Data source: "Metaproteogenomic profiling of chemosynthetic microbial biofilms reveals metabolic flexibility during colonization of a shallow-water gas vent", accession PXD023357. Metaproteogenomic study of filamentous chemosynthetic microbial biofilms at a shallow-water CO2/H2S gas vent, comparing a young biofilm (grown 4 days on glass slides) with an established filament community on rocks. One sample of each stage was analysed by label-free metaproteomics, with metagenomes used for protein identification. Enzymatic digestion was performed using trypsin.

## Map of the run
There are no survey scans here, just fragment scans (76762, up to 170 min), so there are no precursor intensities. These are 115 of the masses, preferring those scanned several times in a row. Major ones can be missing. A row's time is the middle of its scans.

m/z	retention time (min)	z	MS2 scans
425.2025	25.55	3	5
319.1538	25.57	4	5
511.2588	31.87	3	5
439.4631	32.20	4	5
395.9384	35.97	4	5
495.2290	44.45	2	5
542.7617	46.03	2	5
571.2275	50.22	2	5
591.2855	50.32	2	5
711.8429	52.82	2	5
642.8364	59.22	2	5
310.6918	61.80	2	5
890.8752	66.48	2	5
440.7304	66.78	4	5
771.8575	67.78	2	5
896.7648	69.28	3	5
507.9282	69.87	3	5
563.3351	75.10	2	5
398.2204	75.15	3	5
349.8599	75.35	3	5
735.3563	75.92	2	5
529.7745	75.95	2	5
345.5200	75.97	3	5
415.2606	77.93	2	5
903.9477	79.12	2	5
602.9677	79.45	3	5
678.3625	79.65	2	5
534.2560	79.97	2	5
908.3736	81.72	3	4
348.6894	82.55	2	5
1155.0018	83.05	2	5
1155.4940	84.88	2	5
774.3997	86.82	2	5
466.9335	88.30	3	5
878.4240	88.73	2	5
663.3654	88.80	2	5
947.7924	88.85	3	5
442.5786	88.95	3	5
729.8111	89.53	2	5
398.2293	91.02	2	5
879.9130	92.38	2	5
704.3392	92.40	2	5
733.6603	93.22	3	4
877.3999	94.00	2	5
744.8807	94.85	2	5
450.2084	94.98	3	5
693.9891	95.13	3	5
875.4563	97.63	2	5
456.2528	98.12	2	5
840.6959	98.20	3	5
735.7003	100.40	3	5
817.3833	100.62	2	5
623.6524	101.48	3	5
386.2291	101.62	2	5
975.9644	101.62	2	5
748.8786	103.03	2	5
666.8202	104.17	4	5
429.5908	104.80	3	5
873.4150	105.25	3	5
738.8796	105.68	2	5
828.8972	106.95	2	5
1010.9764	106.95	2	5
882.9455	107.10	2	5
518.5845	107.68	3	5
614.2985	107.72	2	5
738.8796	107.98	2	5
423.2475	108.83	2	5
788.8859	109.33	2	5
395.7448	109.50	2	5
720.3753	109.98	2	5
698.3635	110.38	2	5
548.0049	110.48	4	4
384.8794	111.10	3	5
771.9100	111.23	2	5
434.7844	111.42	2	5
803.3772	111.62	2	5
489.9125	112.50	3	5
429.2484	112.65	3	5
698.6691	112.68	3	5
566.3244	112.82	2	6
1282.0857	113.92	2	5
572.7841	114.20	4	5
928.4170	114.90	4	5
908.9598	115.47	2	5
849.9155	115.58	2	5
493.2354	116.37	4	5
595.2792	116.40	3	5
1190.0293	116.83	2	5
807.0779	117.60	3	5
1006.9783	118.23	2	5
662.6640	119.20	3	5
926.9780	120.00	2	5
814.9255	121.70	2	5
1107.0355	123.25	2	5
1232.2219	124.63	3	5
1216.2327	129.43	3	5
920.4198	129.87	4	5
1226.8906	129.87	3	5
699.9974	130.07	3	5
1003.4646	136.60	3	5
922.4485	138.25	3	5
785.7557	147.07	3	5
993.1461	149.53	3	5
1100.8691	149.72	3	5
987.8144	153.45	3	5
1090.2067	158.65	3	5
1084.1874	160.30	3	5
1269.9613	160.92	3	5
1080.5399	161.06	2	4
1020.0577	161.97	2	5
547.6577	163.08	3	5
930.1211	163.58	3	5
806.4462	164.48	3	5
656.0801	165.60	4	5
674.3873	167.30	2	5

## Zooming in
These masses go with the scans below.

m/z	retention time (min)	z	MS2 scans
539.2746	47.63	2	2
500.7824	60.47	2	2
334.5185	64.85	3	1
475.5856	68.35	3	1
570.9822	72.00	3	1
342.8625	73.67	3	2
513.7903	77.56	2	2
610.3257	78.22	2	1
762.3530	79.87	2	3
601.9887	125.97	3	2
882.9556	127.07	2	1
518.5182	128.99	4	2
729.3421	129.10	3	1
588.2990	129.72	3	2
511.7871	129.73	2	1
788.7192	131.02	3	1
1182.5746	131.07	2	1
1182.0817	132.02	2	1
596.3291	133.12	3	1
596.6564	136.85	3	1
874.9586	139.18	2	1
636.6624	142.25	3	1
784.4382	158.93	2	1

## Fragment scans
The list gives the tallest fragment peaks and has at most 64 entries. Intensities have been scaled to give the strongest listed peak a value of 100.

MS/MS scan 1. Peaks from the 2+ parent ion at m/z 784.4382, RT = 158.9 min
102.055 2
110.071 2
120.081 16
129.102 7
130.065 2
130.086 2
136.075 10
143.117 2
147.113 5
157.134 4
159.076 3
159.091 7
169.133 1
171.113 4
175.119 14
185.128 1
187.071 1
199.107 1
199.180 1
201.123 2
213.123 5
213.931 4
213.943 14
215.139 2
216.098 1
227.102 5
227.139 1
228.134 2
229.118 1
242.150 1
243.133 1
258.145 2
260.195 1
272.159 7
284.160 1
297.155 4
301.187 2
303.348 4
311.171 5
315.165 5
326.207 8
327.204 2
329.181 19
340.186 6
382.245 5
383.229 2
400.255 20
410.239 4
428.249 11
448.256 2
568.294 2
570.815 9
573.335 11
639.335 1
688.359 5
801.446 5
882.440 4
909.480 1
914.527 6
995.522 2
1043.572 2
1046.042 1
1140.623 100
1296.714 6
Likeliest peptide: TGLGVPELIDAIVDR
How sure: firm
Peak assignments: y10 (1140.623) | a5 (400.255) | b4 (329.181) | y1 (175.119) | b5 (428.249) | y5 (573.335) | y10^2 (570.815) | b3 (272.159) | int(PEL) (340.186) | y8 (914.527) | y12 (1296.714) | b4-H2O (311.171) | y6 (688.359) | int(PE) (227.102) | y7 (801.446) | b5-H2O (410.239) | int(AI-CO) (157.134) | int(GL) (171.113) | b2 (159.076) | int(PELID) (568.294) | int(ID-CO) (201.123) | int(GL-CO) (143.117) | y9 (1043.572) | int(EL-CO) (215.139) | int(GLGV) (327.204) | int(GLG) (228.134) | a4 (301.187) | imm(E) (102.055) | int(PELIDA) (639.335) | int(AI) (185.128) | int(PE-CO) (199.107) | int(ID) (229.118) | int(EL) (243.133) | int(DA) (187.071)

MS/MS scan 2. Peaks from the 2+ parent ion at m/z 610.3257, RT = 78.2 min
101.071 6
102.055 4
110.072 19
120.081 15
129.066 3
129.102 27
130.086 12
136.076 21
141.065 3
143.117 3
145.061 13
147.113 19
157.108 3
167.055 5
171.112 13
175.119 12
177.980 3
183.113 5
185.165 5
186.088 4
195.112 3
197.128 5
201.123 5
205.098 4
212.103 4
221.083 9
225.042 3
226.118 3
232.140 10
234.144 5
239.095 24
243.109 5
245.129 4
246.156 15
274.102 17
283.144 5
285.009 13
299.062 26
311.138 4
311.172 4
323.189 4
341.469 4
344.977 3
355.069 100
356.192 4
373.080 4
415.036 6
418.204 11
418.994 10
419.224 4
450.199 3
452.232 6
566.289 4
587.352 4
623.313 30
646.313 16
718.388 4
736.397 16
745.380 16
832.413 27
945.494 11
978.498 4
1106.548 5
Likeliest peptide: LGANQLGFGQSK
How sure: firm
Peak assignments: y6 (623.313) | y1-H2O (129.102) | y1 (147.113) | y7 (736.397) | imm(F) (120.081) | b2 (171.112) | y1-NH3 (130.086) | imm(Q) (101.071) | y2 (234.144) | int(GAN) (243.109) | y11 (1106.548) | y7-H2O (718.388) | y4 (419.224) | y5 (566.289) | y9 (978.498) | b4 (356.192) | a2 (143.117)

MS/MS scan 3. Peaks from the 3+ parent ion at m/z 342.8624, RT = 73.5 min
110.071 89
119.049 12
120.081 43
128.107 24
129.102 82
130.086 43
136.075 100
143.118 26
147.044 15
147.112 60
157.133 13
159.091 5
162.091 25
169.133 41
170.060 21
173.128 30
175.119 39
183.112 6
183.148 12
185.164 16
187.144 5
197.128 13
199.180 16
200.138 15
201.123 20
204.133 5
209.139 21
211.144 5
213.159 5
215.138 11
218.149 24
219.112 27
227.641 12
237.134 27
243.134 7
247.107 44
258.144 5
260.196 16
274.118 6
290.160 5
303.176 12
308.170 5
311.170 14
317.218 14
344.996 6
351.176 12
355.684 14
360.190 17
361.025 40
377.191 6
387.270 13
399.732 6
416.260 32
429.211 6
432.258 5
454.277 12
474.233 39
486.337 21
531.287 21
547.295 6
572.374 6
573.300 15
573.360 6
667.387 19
Likeliest peptide: (+26.02)-YGLNVHVAK
How sure: fair
Peak assignments: imm(Y) (136.075) | imm(H) (110.071) | y1-H2O (129.102) | y1 (147.112) | b2 (247.107) | y1-NH3 (130.086) | b4 (474.233) | a2 (219.112) | int(VH) (237.134) | a1 (162.091) | y2 (218.149) | int(VH-CO) (209.139) | y2-NH3 (201.123) | y6 (667.387) | b3 (360.190) | b5 (573.300) | y2-H2O (200.138) | y3 (317.218) | b6^2 (355.684) | y4 (454.277) | int(NVH) (351.176) | y4^2 (227.641) | int(HVA) (308.170)

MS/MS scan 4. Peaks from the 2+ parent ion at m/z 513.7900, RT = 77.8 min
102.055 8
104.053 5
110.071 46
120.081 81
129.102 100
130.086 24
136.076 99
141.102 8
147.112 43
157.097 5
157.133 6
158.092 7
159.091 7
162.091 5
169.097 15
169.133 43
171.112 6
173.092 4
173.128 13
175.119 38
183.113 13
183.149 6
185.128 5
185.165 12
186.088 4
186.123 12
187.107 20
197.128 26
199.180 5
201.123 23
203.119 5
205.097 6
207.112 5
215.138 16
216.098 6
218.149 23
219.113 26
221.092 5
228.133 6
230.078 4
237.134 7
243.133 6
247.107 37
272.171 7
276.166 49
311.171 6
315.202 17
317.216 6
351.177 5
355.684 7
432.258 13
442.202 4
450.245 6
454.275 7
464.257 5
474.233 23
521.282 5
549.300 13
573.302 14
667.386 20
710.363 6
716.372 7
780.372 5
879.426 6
Likeliest peptide: (+26.02)-YGLNVHVAK
How sure: fair
Peak assignments: y1-H2O (129.102) | imm(Y) (136.076) | imm(H) (110.071) | y1 (147.112) | b2 (247.107) | a2 (219.113) | y1-NH3 (130.086) | y2-NH3 (201.123) | y2 (218.149) | b4 (474.233) | y6 (667.386) | b5 (573.302) | b6^2 (355.684) | y4 (454.275) | b6 (710.363) | y3 (317.216) | int(NVHV) (450.245) | a1 (162.091) | int(LNVH) (464.257) | int(NVH) (351.177)

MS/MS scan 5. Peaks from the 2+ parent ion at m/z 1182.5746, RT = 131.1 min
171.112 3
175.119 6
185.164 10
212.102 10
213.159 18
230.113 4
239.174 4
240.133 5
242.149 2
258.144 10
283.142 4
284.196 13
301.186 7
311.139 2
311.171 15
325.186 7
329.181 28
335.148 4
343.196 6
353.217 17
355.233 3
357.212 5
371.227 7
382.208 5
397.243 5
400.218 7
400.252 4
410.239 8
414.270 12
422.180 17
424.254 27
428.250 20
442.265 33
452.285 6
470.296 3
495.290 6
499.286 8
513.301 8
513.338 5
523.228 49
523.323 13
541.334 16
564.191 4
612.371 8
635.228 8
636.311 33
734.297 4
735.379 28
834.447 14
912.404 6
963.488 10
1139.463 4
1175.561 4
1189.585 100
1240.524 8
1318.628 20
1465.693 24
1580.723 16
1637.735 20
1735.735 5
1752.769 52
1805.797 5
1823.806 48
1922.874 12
Likeliest peptide: VIASAVAN(+0.98)GDFEPEEVVITSC(+57.02)R
How sure: firm
Peak assignments: y10 (1189.585) | y15 (1752.769) | y4 (523.228) | y16 (1823.806) | b5 (442.265) | y5 (636.311) | y6 (735.379) | int(ASAV) (329.181) | b5-H2O (424.254) | y12 (1465.693) | y11 (1318.628) | y14 (1637.735) | b2 (213.159) | y3 (422.180) | b4-H2O (353.217) | y13 (1580.723) | b6 (541.334) | y7 (834.447) | b3 (284.196) | b6-H2O (523.323) | a5 (414.270) | y17 (1922.874) | a2 (185.164) | y8 (963.488) | int(ASA-H2O) (212.102) | int(SAV) (258.144) | b7 (612.371) | b4 (371.227) | y16^2 (912.404) | int(IASA) (343.196) | y1 (175.119) | y15-NH3 (1735.735) | y16-H2O (1805.797) | a6 (513.338) | int(SAV-H2O) (240.133) | y2 (335.148) | b12 (1175.561) | int(ASA) (230.113) | int(AV) (171.112) | int(AVA) (242.149)

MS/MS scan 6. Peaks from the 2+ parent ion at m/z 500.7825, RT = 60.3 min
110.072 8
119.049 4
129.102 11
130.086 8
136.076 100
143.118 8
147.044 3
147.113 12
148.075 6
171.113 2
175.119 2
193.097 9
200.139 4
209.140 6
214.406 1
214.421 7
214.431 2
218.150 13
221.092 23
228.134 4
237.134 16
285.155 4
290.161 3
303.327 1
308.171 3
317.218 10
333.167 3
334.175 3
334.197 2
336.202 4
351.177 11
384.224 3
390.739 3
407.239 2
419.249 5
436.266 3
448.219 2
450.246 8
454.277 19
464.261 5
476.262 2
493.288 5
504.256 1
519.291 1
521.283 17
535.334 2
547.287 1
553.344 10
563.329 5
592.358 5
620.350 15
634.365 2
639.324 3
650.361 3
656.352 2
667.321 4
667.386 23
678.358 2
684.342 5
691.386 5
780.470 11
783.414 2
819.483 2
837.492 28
Likeliest peptide: YGLNVHVAK
How sure: firm
Peak assignments: imm(Y) (136.076) | y8 (837.492) | y6 (667.386) | b2 (221.092) | y4 (454.277) | int(VH) (237.134) | y2 (218.150) | y1 (147.113) | int(NVH) (351.177) | y1-H2O (129.102) | y7 (780.470) | y3 (317.218) | y5 (553.344) | a2 (193.097) | imm(H) (110.072) | y1-NH3 (130.086) | int(NVHV) (450.246) | int(GL-CO) (143.118) | int(VH-CO) (209.140) | int(LNVH) (464.261) | y8^2 (419.249) | b6 (684.342) | int(GLN) (285.155) | b6-NH3 (667.321) | int(LN) (228.134) | y2-H2O (200.139) | int(VHV) (336.202) | y6-NH3 (650.361) | int(GLNV) (384.224) | int(HVA) (308.171) | y4-H2O (436.266) | y7^2 (390.739) | b3 (334.175) | a6 (656.352) | int(GL) (171.113) | y6^2 (334.197) | b7 (783.414) | b4 (448.219) | int(VHVA) (407.239) | b5 (547.287) | a5 (519.291)

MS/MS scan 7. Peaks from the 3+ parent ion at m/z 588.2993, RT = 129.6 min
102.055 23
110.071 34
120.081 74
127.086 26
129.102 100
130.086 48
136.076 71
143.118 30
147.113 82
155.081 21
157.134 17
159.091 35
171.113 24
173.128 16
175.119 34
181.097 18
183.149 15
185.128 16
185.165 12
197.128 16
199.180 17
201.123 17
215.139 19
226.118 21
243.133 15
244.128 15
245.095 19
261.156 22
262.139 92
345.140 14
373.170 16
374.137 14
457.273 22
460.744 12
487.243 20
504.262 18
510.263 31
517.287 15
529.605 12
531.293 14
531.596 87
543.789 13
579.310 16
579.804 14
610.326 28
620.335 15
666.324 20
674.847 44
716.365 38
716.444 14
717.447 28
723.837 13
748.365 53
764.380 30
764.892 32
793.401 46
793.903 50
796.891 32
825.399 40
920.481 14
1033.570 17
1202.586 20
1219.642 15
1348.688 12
Likeliest peptide: LGPM(+15.99)EWIRPYLEDK
How sure: firm
Peak assignments: y1-H2O (129.102) | y2 (262.139) | y12^3 (531.596) | y1 (147.113) | imm(Y) (136.076) | y11^2 (748.365) | y13-CH4SO^2 13C (793.903) | y1-NH3 (130.086) | y13-CH4SO^2 (793.401) | y10^2 (674.847) | y13^2 (825.399) | y11-CH4SO^2 (716.365) | imm(W) (159.091) | y12-CH4SO^2 (764.892) | y12^2 (796.891) | y6 (764.380) | a2 (143.118) | y9^2 (610.326) | int(GP-CO) (127.086) | b2 (171.113) | imm(E) (102.055) | int(GP) (155.081) | b6-CH4SO (666.324) | y4-NH3 (487.243) | int(LE-CO) (215.139) | int(PM(+15.99)) (245.095) | y4 (504.262) | y8 (1033.570) | y3-H2O (373.170) | y9 (1219.642) | int(LE) (243.133) | y2-H2O (244.128) | y8^2 (517.287) | int(PM(+15.99)E) (374.137) | y7 (920.481) | y10 (1348.688) | y7^2 (460.744)

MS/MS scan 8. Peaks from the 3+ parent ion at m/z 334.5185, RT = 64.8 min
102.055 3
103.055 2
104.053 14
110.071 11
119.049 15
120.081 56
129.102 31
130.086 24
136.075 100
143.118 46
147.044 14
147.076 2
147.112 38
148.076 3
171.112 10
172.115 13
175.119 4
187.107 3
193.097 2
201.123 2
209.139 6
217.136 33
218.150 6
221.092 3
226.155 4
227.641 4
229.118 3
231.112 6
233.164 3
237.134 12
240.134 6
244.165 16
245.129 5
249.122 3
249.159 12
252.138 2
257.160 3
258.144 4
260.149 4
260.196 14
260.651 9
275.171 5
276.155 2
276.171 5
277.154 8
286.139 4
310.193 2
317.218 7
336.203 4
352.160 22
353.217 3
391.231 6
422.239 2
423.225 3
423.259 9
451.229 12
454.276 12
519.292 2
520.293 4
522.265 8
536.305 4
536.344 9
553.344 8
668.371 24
Compared with scan 6, this peptide measures about 0.98 Da heavier. The peaks in common include scan 6's b2, y1, y2, y3, y4 and y5. Moved by the same mass, divided by the ion's charge: that scan's y6 to 668.371, y7^2 to 391.231.
Likeliest peptide: YGLN(+0.98)VHVAK
How sure: firm
Peak assignments: imm(Y) (136.075) | y1 (147.112) | y1-H2O (129.102) | y6 (668.371) | y1-NH3 (130.086) | int(N(+0.98)VH) (352.160) | int(N(+0.98)VHV) (451.229) | y4 (454.276) | imm(H) (110.071) | y5 (553.344) | y3 (317.218) | y7^2 (391.231) | y2 (218.150) | int(VHV) (336.203) | y4^2 (227.641) | int(GLN(+0.98)) (286.139) | b2 (221.092) | a2 (193.097) | y2-NH3 (201.123)

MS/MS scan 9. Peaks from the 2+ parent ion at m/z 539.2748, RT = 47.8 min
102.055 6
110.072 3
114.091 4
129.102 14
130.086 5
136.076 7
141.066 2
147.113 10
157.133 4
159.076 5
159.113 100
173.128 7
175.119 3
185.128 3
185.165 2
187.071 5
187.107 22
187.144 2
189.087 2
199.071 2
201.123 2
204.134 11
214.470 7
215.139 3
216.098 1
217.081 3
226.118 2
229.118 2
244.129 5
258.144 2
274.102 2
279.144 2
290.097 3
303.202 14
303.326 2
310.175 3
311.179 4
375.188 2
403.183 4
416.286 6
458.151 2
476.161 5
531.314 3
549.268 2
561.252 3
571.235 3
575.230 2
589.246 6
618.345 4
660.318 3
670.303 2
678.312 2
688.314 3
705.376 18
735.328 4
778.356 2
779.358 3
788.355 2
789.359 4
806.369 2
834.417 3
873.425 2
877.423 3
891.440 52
Likeliest peptide: SVGESSDIVGK
How sure: firm
Peak assignments: a2 (159.113) | y9 (891.440) | b2 (187.107) | y7 (705.376) | y3 (303.202) | y1-H2O (129.102) | y2 (204.134) | y1 (147.113) | y4 (416.286) | imm(E) (102.055) | int(GE) (187.071) | y1-NH3 (130.086) | int(GE-CO) (159.076) | b3 (244.129) | y6 (618.345) | int(SSDI) (403.183) | int(SSD) (290.097) | int(ES) (217.081) | y8 (834.417) | y5 (531.314) | y9-H2O (873.425) | b3-H2O (226.118) | int(DI-CO) (201.123) | int(ES-CO) (189.087) | int(ES-H2O) (199.071) | int(DI) (229.118) | int(GES) (274.102)

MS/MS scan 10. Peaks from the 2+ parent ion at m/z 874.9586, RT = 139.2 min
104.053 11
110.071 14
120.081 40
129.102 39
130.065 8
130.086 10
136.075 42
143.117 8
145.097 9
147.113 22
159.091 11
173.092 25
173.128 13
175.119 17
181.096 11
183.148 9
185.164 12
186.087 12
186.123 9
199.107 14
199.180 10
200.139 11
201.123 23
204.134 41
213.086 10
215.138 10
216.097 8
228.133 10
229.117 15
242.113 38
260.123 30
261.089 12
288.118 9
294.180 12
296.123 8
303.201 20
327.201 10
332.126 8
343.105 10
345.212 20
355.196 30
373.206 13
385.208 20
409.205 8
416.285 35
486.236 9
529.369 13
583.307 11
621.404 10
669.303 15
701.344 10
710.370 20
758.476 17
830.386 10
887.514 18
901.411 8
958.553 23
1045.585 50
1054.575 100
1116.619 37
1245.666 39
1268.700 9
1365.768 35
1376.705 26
Likeliest peptide: TASLMEASAESAAILVGK
How sure: firm
Peak assignments: y11 (1045.585) | y2 (204.134) | y13 (1245.666) | y1-H2O (129.102) | b3-H2O (242.113) | y12 (1116.619) | y4 (416.285) | b4-H2O (355.196) | b3 (260.123) | y14 (1376.705) | b2 (173.092) | int(SL) (201.123) | y10 (958.553) | y1 (147.113) | a4 (345.212) | y3 (303.201) | y9 (887.514) | y8 (758.476) | b4 (373.206) | y5 (529.369) | int(SL-CO) (173.128) | int(ME) (261.089) | imm(M) (104.053) | y1-NH3 (130.086) | a2 (145.097) | b5-H2O (486.236) | y2-H2O (186.123) | int(EAS) (288.118) | int(MEA) (332.126)

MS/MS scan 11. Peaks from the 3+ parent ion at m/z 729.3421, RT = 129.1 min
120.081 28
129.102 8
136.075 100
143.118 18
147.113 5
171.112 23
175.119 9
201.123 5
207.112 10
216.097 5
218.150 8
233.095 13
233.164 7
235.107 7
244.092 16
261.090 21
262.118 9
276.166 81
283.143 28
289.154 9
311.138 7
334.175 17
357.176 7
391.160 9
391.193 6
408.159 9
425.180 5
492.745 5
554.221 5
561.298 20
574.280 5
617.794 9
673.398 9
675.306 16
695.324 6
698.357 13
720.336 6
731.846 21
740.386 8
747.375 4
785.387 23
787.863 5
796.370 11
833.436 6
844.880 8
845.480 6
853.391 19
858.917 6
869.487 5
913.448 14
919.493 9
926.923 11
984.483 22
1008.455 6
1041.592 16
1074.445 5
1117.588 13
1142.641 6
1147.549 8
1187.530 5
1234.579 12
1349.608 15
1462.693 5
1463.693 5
Likeliest peptide: VAYFNELDSYAQAHSLDS(+27.99)K
How sure: tentative
Could also be: VAYFNELDSYAQAHS(+27.99)LDSK (tentative)
Localization is not certain.
Peak assignments (first sequence): imm(Y) (136.075) | imm(F) (120.081) | y7 (785.387) | b2 (171.112) | y9 (984.483) | y13^2 (731.846) | y15^2 (853.391) | a2 (143.118) | b3 (334.175) | y12^2 (675.306) | int(NE) (244.092) | y12 (1349.608) | y8 (913.448) | y11 (1234.579) | y16^2 (926.923) | y14^2 (796.370) | y11^2 (617.794) | y10 (1147.549) | y1-H2O (129.102) | y15-NH3^2 (844.880) | y17^2 (1008.455) | y1 (147.113) | int(SL) (201.123) | int(NE-CO) (216.097) | y9^2 (492.745) | y13 13C (1463.693) | y14-NH3^2 (787.863) | y13 (1462.693) | y10^2 (574.280)

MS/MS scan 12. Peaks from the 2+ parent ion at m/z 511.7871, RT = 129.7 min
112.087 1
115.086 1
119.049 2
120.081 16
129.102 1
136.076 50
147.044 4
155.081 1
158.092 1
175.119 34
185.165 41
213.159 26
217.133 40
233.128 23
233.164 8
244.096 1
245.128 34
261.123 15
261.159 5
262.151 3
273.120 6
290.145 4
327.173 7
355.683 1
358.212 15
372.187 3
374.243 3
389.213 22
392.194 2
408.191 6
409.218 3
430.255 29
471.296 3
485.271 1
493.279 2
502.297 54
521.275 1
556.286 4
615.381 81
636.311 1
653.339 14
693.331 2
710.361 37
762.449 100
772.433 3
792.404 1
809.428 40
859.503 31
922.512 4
Likeliest peptide: YPFLLVDR
How sure: firm
Peak assignments: y6 (762.449) | y5 (615.381) | y4 (502.297) | imm(Y) (136.076) | int(PF-CO) (217.133) | int(PF) (245.128) | y1 (175.119) | y7 (859.503) | y7^2 (430.255) | a2 (233.128) | y3 (389.213) | imm(F) (120.081) | int(PFL) (358.212) | b2 (261.123) | int(FL-CO) (233.164) | b3 (408.191) | y2-NH3 (273.120) | int(FL) (261.159) | y2 (290.145) | int(FLL) (374.243) | y3-NH3 (372.187) | int(PFLL) (471.296) | a4 (493.279) | y1-NH3 (158.092) | b4 (521.275) | y4-NH3 (485.271) | imm(R-NH3) (112.087)
Probably co-isolated: VLVGPFFSR [z=2] - b2 (213.159) | y2 (262.151) | y3 (409.218) | y4 (556.286) | y5 (653.339) | y6 (710.361) | y7 (809.428) | y8 (922.512)

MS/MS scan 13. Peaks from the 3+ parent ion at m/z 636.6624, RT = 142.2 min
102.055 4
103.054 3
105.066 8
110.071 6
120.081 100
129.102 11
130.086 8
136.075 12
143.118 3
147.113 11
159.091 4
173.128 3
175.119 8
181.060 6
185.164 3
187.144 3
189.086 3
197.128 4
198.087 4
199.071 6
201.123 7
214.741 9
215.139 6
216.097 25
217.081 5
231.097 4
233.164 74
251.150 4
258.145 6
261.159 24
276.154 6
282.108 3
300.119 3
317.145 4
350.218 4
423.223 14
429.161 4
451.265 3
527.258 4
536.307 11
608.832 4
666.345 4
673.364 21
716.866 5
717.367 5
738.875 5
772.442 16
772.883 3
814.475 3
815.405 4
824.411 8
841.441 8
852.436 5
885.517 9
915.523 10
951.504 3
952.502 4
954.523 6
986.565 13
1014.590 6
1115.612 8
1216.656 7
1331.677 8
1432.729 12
Likeliest peptide: FLSQTDTETIVHLFEK
How sure: firm
Peak assignments: imm(F) (120.081) | a2 (233.164) | int(SQ) (216.097) | b2 (261.159) | y5 (673.364) | y3 (423.223) | y8 (986.565) | y12 (1432.729) | y4 (536.307) | y1-H2O (129.102) | y1 (147.113) | y7 (885.517) | y9 (1115.612) | y1-NH3 (130.086) | y14^2 (824.411) | y11 (1331.677) | y10 (1216.656) | int(LS) (201.123) | y2 (276.154) | y2-H2O (258.145) | int(TI) (215.139) | int(TD-H2O) (199.071) | imm(H) (110.071) | y12^2 13C (717.367) | y12^2 (716.866) | int(TD) (217.081) | y10^2 (608.832) | y11^2 (666.345) | imm(E) (102.055) | int(HLFE) (527.258) | int(IVH) (350.218) | int(SQT) (317.145) | int(SQ-H2O) (198.087) | y14-H2O^2 (815.405) | int(TI-H2O) (197.128) | int(HL) (251.150) | int(TE) (231.097) | int(TI-CO) (187.144) | int(TIVH) (451.265) | int(TD-CO) (189.086) | int(LS-CO) (173.128)

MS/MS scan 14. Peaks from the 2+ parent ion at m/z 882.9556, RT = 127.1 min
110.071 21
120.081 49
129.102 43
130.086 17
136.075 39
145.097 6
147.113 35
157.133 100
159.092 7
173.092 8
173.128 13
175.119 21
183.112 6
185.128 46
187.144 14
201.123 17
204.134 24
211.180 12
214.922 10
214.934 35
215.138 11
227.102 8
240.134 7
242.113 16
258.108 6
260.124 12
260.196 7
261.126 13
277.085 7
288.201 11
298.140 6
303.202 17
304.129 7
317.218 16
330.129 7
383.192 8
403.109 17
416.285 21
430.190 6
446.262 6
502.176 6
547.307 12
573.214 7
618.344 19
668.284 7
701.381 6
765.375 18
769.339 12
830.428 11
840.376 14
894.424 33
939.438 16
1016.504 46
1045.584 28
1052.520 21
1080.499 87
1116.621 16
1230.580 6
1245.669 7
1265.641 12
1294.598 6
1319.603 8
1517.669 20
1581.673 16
Against scan 10, the neutral mass is about 15.99 Da heavier. The peaks in common include scan 10's b3, y1, y2, y3, y4, y11, y12 and y13.
Likeliest peptide: TASLM(+15.99)EASAESAAILVGK
How sure: firm
Peak assignments: y1-H2O (129.102) | y1 (147.113) | y11 (1045.584) | y2 (204.134) | y4 (416.285) | y3 (303.202) | y1-NH3 (130.086) | y12 (1116.621) | b3-H2O (242.113) | b3 (260.124) | b2 (173.092) | y13 (1245.669) | a2 (145.097)

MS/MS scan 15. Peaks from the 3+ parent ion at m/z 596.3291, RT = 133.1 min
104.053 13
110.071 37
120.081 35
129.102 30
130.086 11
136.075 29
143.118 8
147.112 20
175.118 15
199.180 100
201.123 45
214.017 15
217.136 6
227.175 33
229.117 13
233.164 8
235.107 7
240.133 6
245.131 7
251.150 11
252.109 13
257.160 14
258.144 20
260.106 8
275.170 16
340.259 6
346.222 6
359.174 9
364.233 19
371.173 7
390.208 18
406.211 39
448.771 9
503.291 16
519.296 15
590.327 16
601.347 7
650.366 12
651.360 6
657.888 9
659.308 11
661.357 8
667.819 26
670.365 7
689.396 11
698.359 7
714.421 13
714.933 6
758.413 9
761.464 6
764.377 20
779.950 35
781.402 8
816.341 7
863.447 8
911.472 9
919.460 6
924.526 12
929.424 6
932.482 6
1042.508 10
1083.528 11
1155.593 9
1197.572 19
Likeliest peptide: IILIHNGYVNMIMQK
How sure: firm
Peak assignments: a2 (199.180) | y3 (406.211) | imm(H) (110.071) | b2 (227.175) | y1-H2O (129.102) | imm(Y) (136.075) | y11^2 (667.819) | y2-NH3 (258.144) | y6 (764.377) | y1 (147.112) | int(LIH) (364.233) | y10 (1197.572) | b9-H2O^2 (503.291) | y2 (275.170) | p-H2O^3 (590.327) | y4 (519.296) | y2-H2O (257.160) | int(HN) (252.109) | imm(M) (104.053) | b8 (924.526) | y1-NH3 (130.086) | y11-NH3^2 (659.308) | y9 (1083.528) | int(IH) (251.150) | int(NMI) (359.174) | y7 (863.447) | int(MQ) (260.106) | int(MI) (245.131) | int(MI-CO) (217.136) | b3 (340.259) | b7 (761.464)

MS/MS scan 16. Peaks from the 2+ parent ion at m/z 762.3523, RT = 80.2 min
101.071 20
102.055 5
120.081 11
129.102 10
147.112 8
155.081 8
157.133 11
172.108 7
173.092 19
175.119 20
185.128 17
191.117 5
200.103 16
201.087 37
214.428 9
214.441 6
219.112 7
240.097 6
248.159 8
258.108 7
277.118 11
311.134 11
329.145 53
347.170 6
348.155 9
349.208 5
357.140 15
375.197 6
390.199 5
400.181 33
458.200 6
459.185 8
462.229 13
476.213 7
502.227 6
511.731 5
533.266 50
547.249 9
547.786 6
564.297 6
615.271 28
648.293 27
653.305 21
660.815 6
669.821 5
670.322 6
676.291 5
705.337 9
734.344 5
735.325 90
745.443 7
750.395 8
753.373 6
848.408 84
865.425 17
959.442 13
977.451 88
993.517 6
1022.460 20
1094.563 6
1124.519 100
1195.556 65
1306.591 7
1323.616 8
Likeliest peptide: AEQAFELSDASAER
How sure: firm
Peak assignments: y10 (1124.519) | y7 (735.325) | y9 (977.451) | y8 (848.408) | y11 (1195.556) | b3 (329.145) | y5 (533.266) | b2 (201.087) | b4 (400.181) | y6 (648.293) | y12-H2O^2 (653.305) | imm(Q) (101.071) | y1 (175.119) | a2 (173.092) | int(QA) (200.103) | y4 (462.229) | y9-H2O (959.442) | b3-H2O (311.134) | imm(F) (120.081) | int(FE) (277.118) | int(AFE) (348.155) | b5 (547.249) | y12 (1323.616) | y12-NH3 (1306.591) | int(AF) (219.112) | int(QA-CO) (172.108) | int(EQ) (258.108) | int(EQAF) (476.213) | y3 (375.197) | int(QAF) (347.170) | int(EQ-H2O) (240.097) | int(FEL) (390.199) | b6 (676.291) | imm(E) (102.055) | int(AF-CO) (191.117)

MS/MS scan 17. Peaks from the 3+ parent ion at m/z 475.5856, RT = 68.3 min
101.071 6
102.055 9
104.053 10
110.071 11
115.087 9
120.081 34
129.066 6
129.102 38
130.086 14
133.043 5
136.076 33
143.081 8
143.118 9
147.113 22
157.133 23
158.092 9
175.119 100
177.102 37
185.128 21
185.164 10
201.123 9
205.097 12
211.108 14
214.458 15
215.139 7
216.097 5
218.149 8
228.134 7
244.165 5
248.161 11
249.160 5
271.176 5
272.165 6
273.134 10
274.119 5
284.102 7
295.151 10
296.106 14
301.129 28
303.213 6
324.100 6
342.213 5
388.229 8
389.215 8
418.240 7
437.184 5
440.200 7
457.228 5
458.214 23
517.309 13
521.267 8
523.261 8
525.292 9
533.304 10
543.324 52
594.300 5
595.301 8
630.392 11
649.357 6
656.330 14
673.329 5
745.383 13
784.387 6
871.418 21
Likeliest peptide: LAAGAGLSQMHVNR
How sure: firm
Peak assignments: y1 (175.119) | a2 (157.133) | y7 (871.418) | b2 (185.128) | y5 (656.330) | imm(H) (110.071) | imm(M) (104.053) | y4 (525.292) | y1-NH3 (158.092) | y3 (388.229) | y9^2 (521.267) | imm(Q) (101.071) | y6 (784.387)

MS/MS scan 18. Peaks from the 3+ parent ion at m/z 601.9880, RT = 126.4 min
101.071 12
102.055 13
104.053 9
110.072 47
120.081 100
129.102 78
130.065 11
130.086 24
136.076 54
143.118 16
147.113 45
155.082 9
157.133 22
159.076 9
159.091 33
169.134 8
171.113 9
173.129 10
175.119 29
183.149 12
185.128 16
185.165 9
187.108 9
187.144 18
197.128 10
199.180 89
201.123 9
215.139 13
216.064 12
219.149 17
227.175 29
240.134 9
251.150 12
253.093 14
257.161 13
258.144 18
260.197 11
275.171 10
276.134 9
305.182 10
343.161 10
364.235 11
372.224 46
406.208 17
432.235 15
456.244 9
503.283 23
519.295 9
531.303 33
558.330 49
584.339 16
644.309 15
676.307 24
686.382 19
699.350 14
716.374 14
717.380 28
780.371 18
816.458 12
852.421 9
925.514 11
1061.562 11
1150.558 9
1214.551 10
Against scan 15, the neutral mass is about 16.98 Da heavier. The peaks in common include scan 15's b2, y1, y2, y3 and y4. Shifted by that mass, divided by the ion's charge: that scan's y10 to 1214.551, y11^2 to 676.307.
Likeliest peptide: IILIHN(+0.98)GYVNM(+15.99)IMQK
How sure: good
Peak assignments: a2 (199.180) | y1-H2O (129.102) | imm(Y) (136.076) | imm(H) (110.072) | y1 (147.113) | b2 (227.175) | y11^2 (676.307) | y1-NH3 (130.086) | y6 (780.371) | y2-NH3 (258.144) | y3 (406.208) | y11-CH4SO^2 (644.309) | y6-CH4SO (716.374) | y2-H2O (257.161) | imm(Q) (101.071) | int(LIH) (364.235) | b8 (925.514) | y2 (275.171) | y10 (1214.551) | imm(M) (104.053) | y4 (519.295) | y10-CH4SO (1150.558)

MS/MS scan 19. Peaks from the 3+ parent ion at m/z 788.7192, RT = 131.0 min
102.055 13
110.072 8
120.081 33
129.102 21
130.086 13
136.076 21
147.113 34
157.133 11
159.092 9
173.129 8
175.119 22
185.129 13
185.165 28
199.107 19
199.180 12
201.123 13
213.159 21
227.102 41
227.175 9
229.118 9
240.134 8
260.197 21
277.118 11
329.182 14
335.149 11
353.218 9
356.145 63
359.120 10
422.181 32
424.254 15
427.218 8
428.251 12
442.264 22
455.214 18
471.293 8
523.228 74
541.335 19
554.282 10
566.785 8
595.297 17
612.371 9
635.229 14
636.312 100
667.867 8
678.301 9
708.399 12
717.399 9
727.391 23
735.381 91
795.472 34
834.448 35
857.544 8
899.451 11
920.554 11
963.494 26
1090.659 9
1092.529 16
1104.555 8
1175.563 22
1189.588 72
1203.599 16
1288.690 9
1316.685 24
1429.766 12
Same neutral mass as scan 5, in a different charge state and at about the same time. Recurring here: that scan's y2, y3, y4, y5, y6, y7, y8 and y10.
Likeliest peptide: VIASAVAN(+0.98)GDFEPEEVVITSC(+57.02)R
How sure: good
Peak assignments: y5 (636.312) | y6 (735.381) | y4 (523.228) | y10 (1189.588) | int(EPE) (356.145) | int(EP) (227.102) | y7 (834.448) | imm(F) (120.081) | y3 (422.181) | a2 (185.165) | y8 (963.494) | b8 (727.391) | b12 (1175.563) | y1 (175.119) | b5 (442.264) | b2 (213.159) | int(EP-CO) (199.107) | b6 (541.335) | int(PEEV) (455.214) | y10^2 (595.297) | y9 (1092.529) | b5-H2O (424.254) | int(ASAV) (329.182) | int(IA) (185.129) | int(EV-CO) (201.123) | imm(E) (102.055) | int(FE) (277.118) | int(IA-CO) (157.133) | b10 (899.451) | y2 (335.149) | int(PEEVV) (554.282) | int(AN(+0.98)GD) (359.120) | b7 (612.371) | b4-H2O (353.218) | int(EV) (229.118)

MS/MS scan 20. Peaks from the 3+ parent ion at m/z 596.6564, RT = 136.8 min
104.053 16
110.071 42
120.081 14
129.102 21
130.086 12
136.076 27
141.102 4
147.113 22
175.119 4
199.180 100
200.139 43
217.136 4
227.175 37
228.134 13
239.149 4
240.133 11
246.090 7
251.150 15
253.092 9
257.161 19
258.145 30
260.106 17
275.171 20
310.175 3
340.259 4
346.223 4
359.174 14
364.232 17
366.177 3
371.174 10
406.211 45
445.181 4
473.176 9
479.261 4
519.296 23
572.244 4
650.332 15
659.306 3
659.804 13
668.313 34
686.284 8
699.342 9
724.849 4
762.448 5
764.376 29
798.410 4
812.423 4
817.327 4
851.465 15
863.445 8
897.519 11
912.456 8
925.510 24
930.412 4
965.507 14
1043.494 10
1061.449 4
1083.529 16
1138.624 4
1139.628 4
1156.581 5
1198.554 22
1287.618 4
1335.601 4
Compared with scan 15, this peptide measures about 0.98 Da heavier. The peaks in common include that scan's b3, y1, y2, y3, y4, y6, y7 and y9. Moved by the same mass, divided by the ion's charge: that scan's b7 to 762.448, b8 to 925.510, y10 to 1198.554, y11^2 to 668.313.
Likeliest peptide: IILIHN(+0.98)GYVNMIMQK
How sure: firm
Peak assignments: a2 (199.180) | y3 (406.211) | imm(H) (110.071) | b2 (227.175) | y11^2 (668.313) | y2-NH3 (258.145) | y6 (764.376) | imm(Y) (136.076) | b8 (925.510) | y4 (519.296) | y10 (1198.554) | y1 (147.113) | y1-H2O (129.102) | y2 (275.171) | y2-H2O (257.161) | int(MQ) (260.106) | int(LIH) (364.232) | y9 (1083.529) | imm(M) (104.053) | int(IH) (251.150) | y5 (650.332) | int(NMI) (359.174) | y11-NH3^2 (659.804) | y1-NH3 (130.086) | a8 (897.519) | int(HN(+0.98)GY) (473.176) | int(HN(+0.98)) (253.092) | y7 (863.445) | int(NM) (246.090) | b7 (762.448) | b3 (340.259) | y12^2 (724.849) | b10 13C (1139.628) | b14-H2O^2 (812.423) | b10 (1138.624) | int(LIHN(+0.98)) (479.261) | int(IHN(+0.98)) (366.177)

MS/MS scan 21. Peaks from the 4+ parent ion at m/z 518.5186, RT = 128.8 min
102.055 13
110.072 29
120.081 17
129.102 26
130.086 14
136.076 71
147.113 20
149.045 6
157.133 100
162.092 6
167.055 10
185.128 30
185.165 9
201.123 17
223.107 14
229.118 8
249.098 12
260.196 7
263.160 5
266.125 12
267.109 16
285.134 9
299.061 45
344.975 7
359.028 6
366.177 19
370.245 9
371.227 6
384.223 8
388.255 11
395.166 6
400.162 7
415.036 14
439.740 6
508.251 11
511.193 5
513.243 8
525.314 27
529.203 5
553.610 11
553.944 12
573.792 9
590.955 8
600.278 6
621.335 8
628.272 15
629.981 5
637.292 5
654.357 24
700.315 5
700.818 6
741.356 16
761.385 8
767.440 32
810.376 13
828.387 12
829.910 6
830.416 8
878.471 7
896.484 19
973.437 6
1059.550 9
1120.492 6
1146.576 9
Likeliest peptide: ALVEHFDISYELEHQIK
How sure: firm
Peak assignments: a2 (157.133) | imm(Y) (136.076) | y6 (767.440) | b2 (185.128) | imm(H) (110.072) | y4 (525.314) | y1-H2O (129.102) | y5 (654.357) | y1 (147.113) | y7 (896.484) | int(VEH) (366.177) | int(IS) (201.123) | imm(F) (120.081) | int(EH) (267.109) | y1-NH3 (130.086) | imm(E) (102.055) | y13^3 13C (553.944) | int(HQ) (266.125) | int(EH-H2O) (249.098) | y13^3 (553.610) | y3 (388.255) | int(LEHQ) (508.251) | y9^2 (573.792) | y9 (1146.576) | y8 (1059.550) | y3-H2O (370.245) | int(HF) (285.134) | y13^2 13C (830.416) | int(VE) (229.118) | y6^2 (384.223) | y12^2 (761.385) | int(VEHF) (513.243) | y10-H2O^2 (621.335) | int(HFD) (400.162) | y7-H2O (878.471) | y2 (260.196) | y3-NH3 (371.227) | y13^2 (829.910) | y7-H2O^2 (439.740) | int(EHQ) (395.166) | int(EHFD) (529.203) | y4^2 (263.160)

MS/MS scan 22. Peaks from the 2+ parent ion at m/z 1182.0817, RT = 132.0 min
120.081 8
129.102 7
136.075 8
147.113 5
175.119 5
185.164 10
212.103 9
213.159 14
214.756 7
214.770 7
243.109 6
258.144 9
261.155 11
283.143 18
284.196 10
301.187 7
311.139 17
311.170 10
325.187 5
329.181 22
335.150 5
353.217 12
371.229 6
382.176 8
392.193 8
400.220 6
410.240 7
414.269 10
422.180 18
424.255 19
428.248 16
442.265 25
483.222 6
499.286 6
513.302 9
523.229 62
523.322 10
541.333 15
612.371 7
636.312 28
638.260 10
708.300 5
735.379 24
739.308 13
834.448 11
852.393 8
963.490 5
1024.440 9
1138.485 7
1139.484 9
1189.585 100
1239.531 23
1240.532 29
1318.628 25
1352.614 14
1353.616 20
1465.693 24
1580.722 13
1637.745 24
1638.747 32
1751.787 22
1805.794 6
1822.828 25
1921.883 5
Compared with scan 5, this peptide measures about 0.99 Da lighter. Recurring here: scan 5's y6, y7, y8, y10, y11, y12, y13 and y14. Moved by the same mass: that scan's y15 to 1751.787, y16 to 1822.828, y17 to 1921.883.
Likeliest peptide: VIASAVANGDFEPEEVVITSC(+57.02)R
How sure: firm
Peak assignments: y10 (1189.585) | y4 (523.229) | y14 13C (1638.747) | y5 (636.312) | y11 (1318.628) | y16 (1822.828) | b5 (442.265) | y6 (735.379) | y14 (1637.745) | y12 (1465.693) | int(ASAV) (329.181) | y15 (1751.787) | b5-H2O (424.255) | y3 (422.180) | b6 (541.333) | b2 (213.159) | y13 (1580.722) | b4-H2O (353.217) | y7 (834.448) | b6-H2O (523.322) | b3 (284.196) | a5 (414.269) | a2 (185.164) | int(SAV) (258.144) | imm(F) (120.081) | b7 (612.371) | b4 (371.229) | int(ANG) (243.109) | y16-NH3 (1805.794) | y17 (1921.883) | y8 (963.490) | y2 (335.150) | y1 (175.119)

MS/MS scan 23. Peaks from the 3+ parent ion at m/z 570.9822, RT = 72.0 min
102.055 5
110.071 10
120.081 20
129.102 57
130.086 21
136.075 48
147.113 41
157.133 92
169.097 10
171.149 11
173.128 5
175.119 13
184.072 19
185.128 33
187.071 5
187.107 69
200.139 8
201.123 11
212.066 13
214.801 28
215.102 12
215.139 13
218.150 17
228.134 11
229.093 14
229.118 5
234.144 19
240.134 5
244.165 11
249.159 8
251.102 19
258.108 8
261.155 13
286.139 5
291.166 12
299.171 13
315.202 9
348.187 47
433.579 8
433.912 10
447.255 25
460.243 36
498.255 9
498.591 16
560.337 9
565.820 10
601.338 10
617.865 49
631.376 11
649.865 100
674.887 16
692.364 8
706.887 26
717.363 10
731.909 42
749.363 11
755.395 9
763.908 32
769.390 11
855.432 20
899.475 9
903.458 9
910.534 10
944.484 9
Likeliest peptide: ALNNPARPM(+15.99)VAIVGGSK
How sure: firm
Peak assignments: y13^2 (649.865) | a2 (157.133) | y1-H2O (129.102) | y13-CH4SO^2 (617.865) | y4 (348.187) | y15-CH4SO^2 (731.909) | y1 (147.113) | b2 (185.128) | y15^2 (763.908) | y14^2 (706.887) | y5 (447.255) | y1-NH3 (130.086) | y2 (234.144) | y14-CH4SO^2 (674.887) | int(NN) (229.093) | b3 (299.171) | y3 (291.166) | int(LN) (228.134) | y7 (631.376) | int(PA) (169.097) | y11^2 (565.820) | y10-CH4SO (910.534) | y12^2 (601.338) | y6 (560.337) | y15-NH3^2 (755.395) | int(LN-CO) (200.139)

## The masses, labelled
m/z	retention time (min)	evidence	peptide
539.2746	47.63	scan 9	SVGESSDIVGK
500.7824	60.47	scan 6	YGLNVHVAK
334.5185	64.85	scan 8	YGLN(+0.98)VHVAK
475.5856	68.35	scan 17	LAAGAGLSQMHVNR
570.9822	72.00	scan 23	ALNNPARPM(+15.99)VAIVGGSK
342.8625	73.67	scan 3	(+26.02)-YGLNVHVAK (uncertain)
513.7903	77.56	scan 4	(+26.02)-YGLNVHVAK (uncertain)
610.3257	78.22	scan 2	LGANQLGFGQSK
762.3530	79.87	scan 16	AEQAFELSDASAER
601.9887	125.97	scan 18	IILIHN(+0.98)GYVNM(+15.99)IMQK
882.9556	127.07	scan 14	TASLM(+15.99)EASAESAAILVGK
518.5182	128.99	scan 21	ALVEHFDISYELEHQIK
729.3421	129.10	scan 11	VAYFNELDSYAQAHSLDS(+27.99)K (site uncertain)
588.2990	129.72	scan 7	LGPM(+15.99)EWIRPYLEDK
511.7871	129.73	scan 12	YPFLLVDR
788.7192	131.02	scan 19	VIASAVAN(+0.98)GDFEPEEVVITSC(+57.02)R
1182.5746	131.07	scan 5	VIASAVAN(+0.98)GDFEPEEVVITSC(+57.02)R
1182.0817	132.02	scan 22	VIASAVANGDFEPEEVVITSC(+57.02)R
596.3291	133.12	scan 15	IILIHNGYVNMIMQK
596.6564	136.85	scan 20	IILIHN(+0.98)GYVNMIMQK
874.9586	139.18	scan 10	TASLMEASAESAAILVGK
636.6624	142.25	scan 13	FLSQTDTETIVHLFEK
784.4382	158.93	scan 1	TGLGVPELIDAIVDR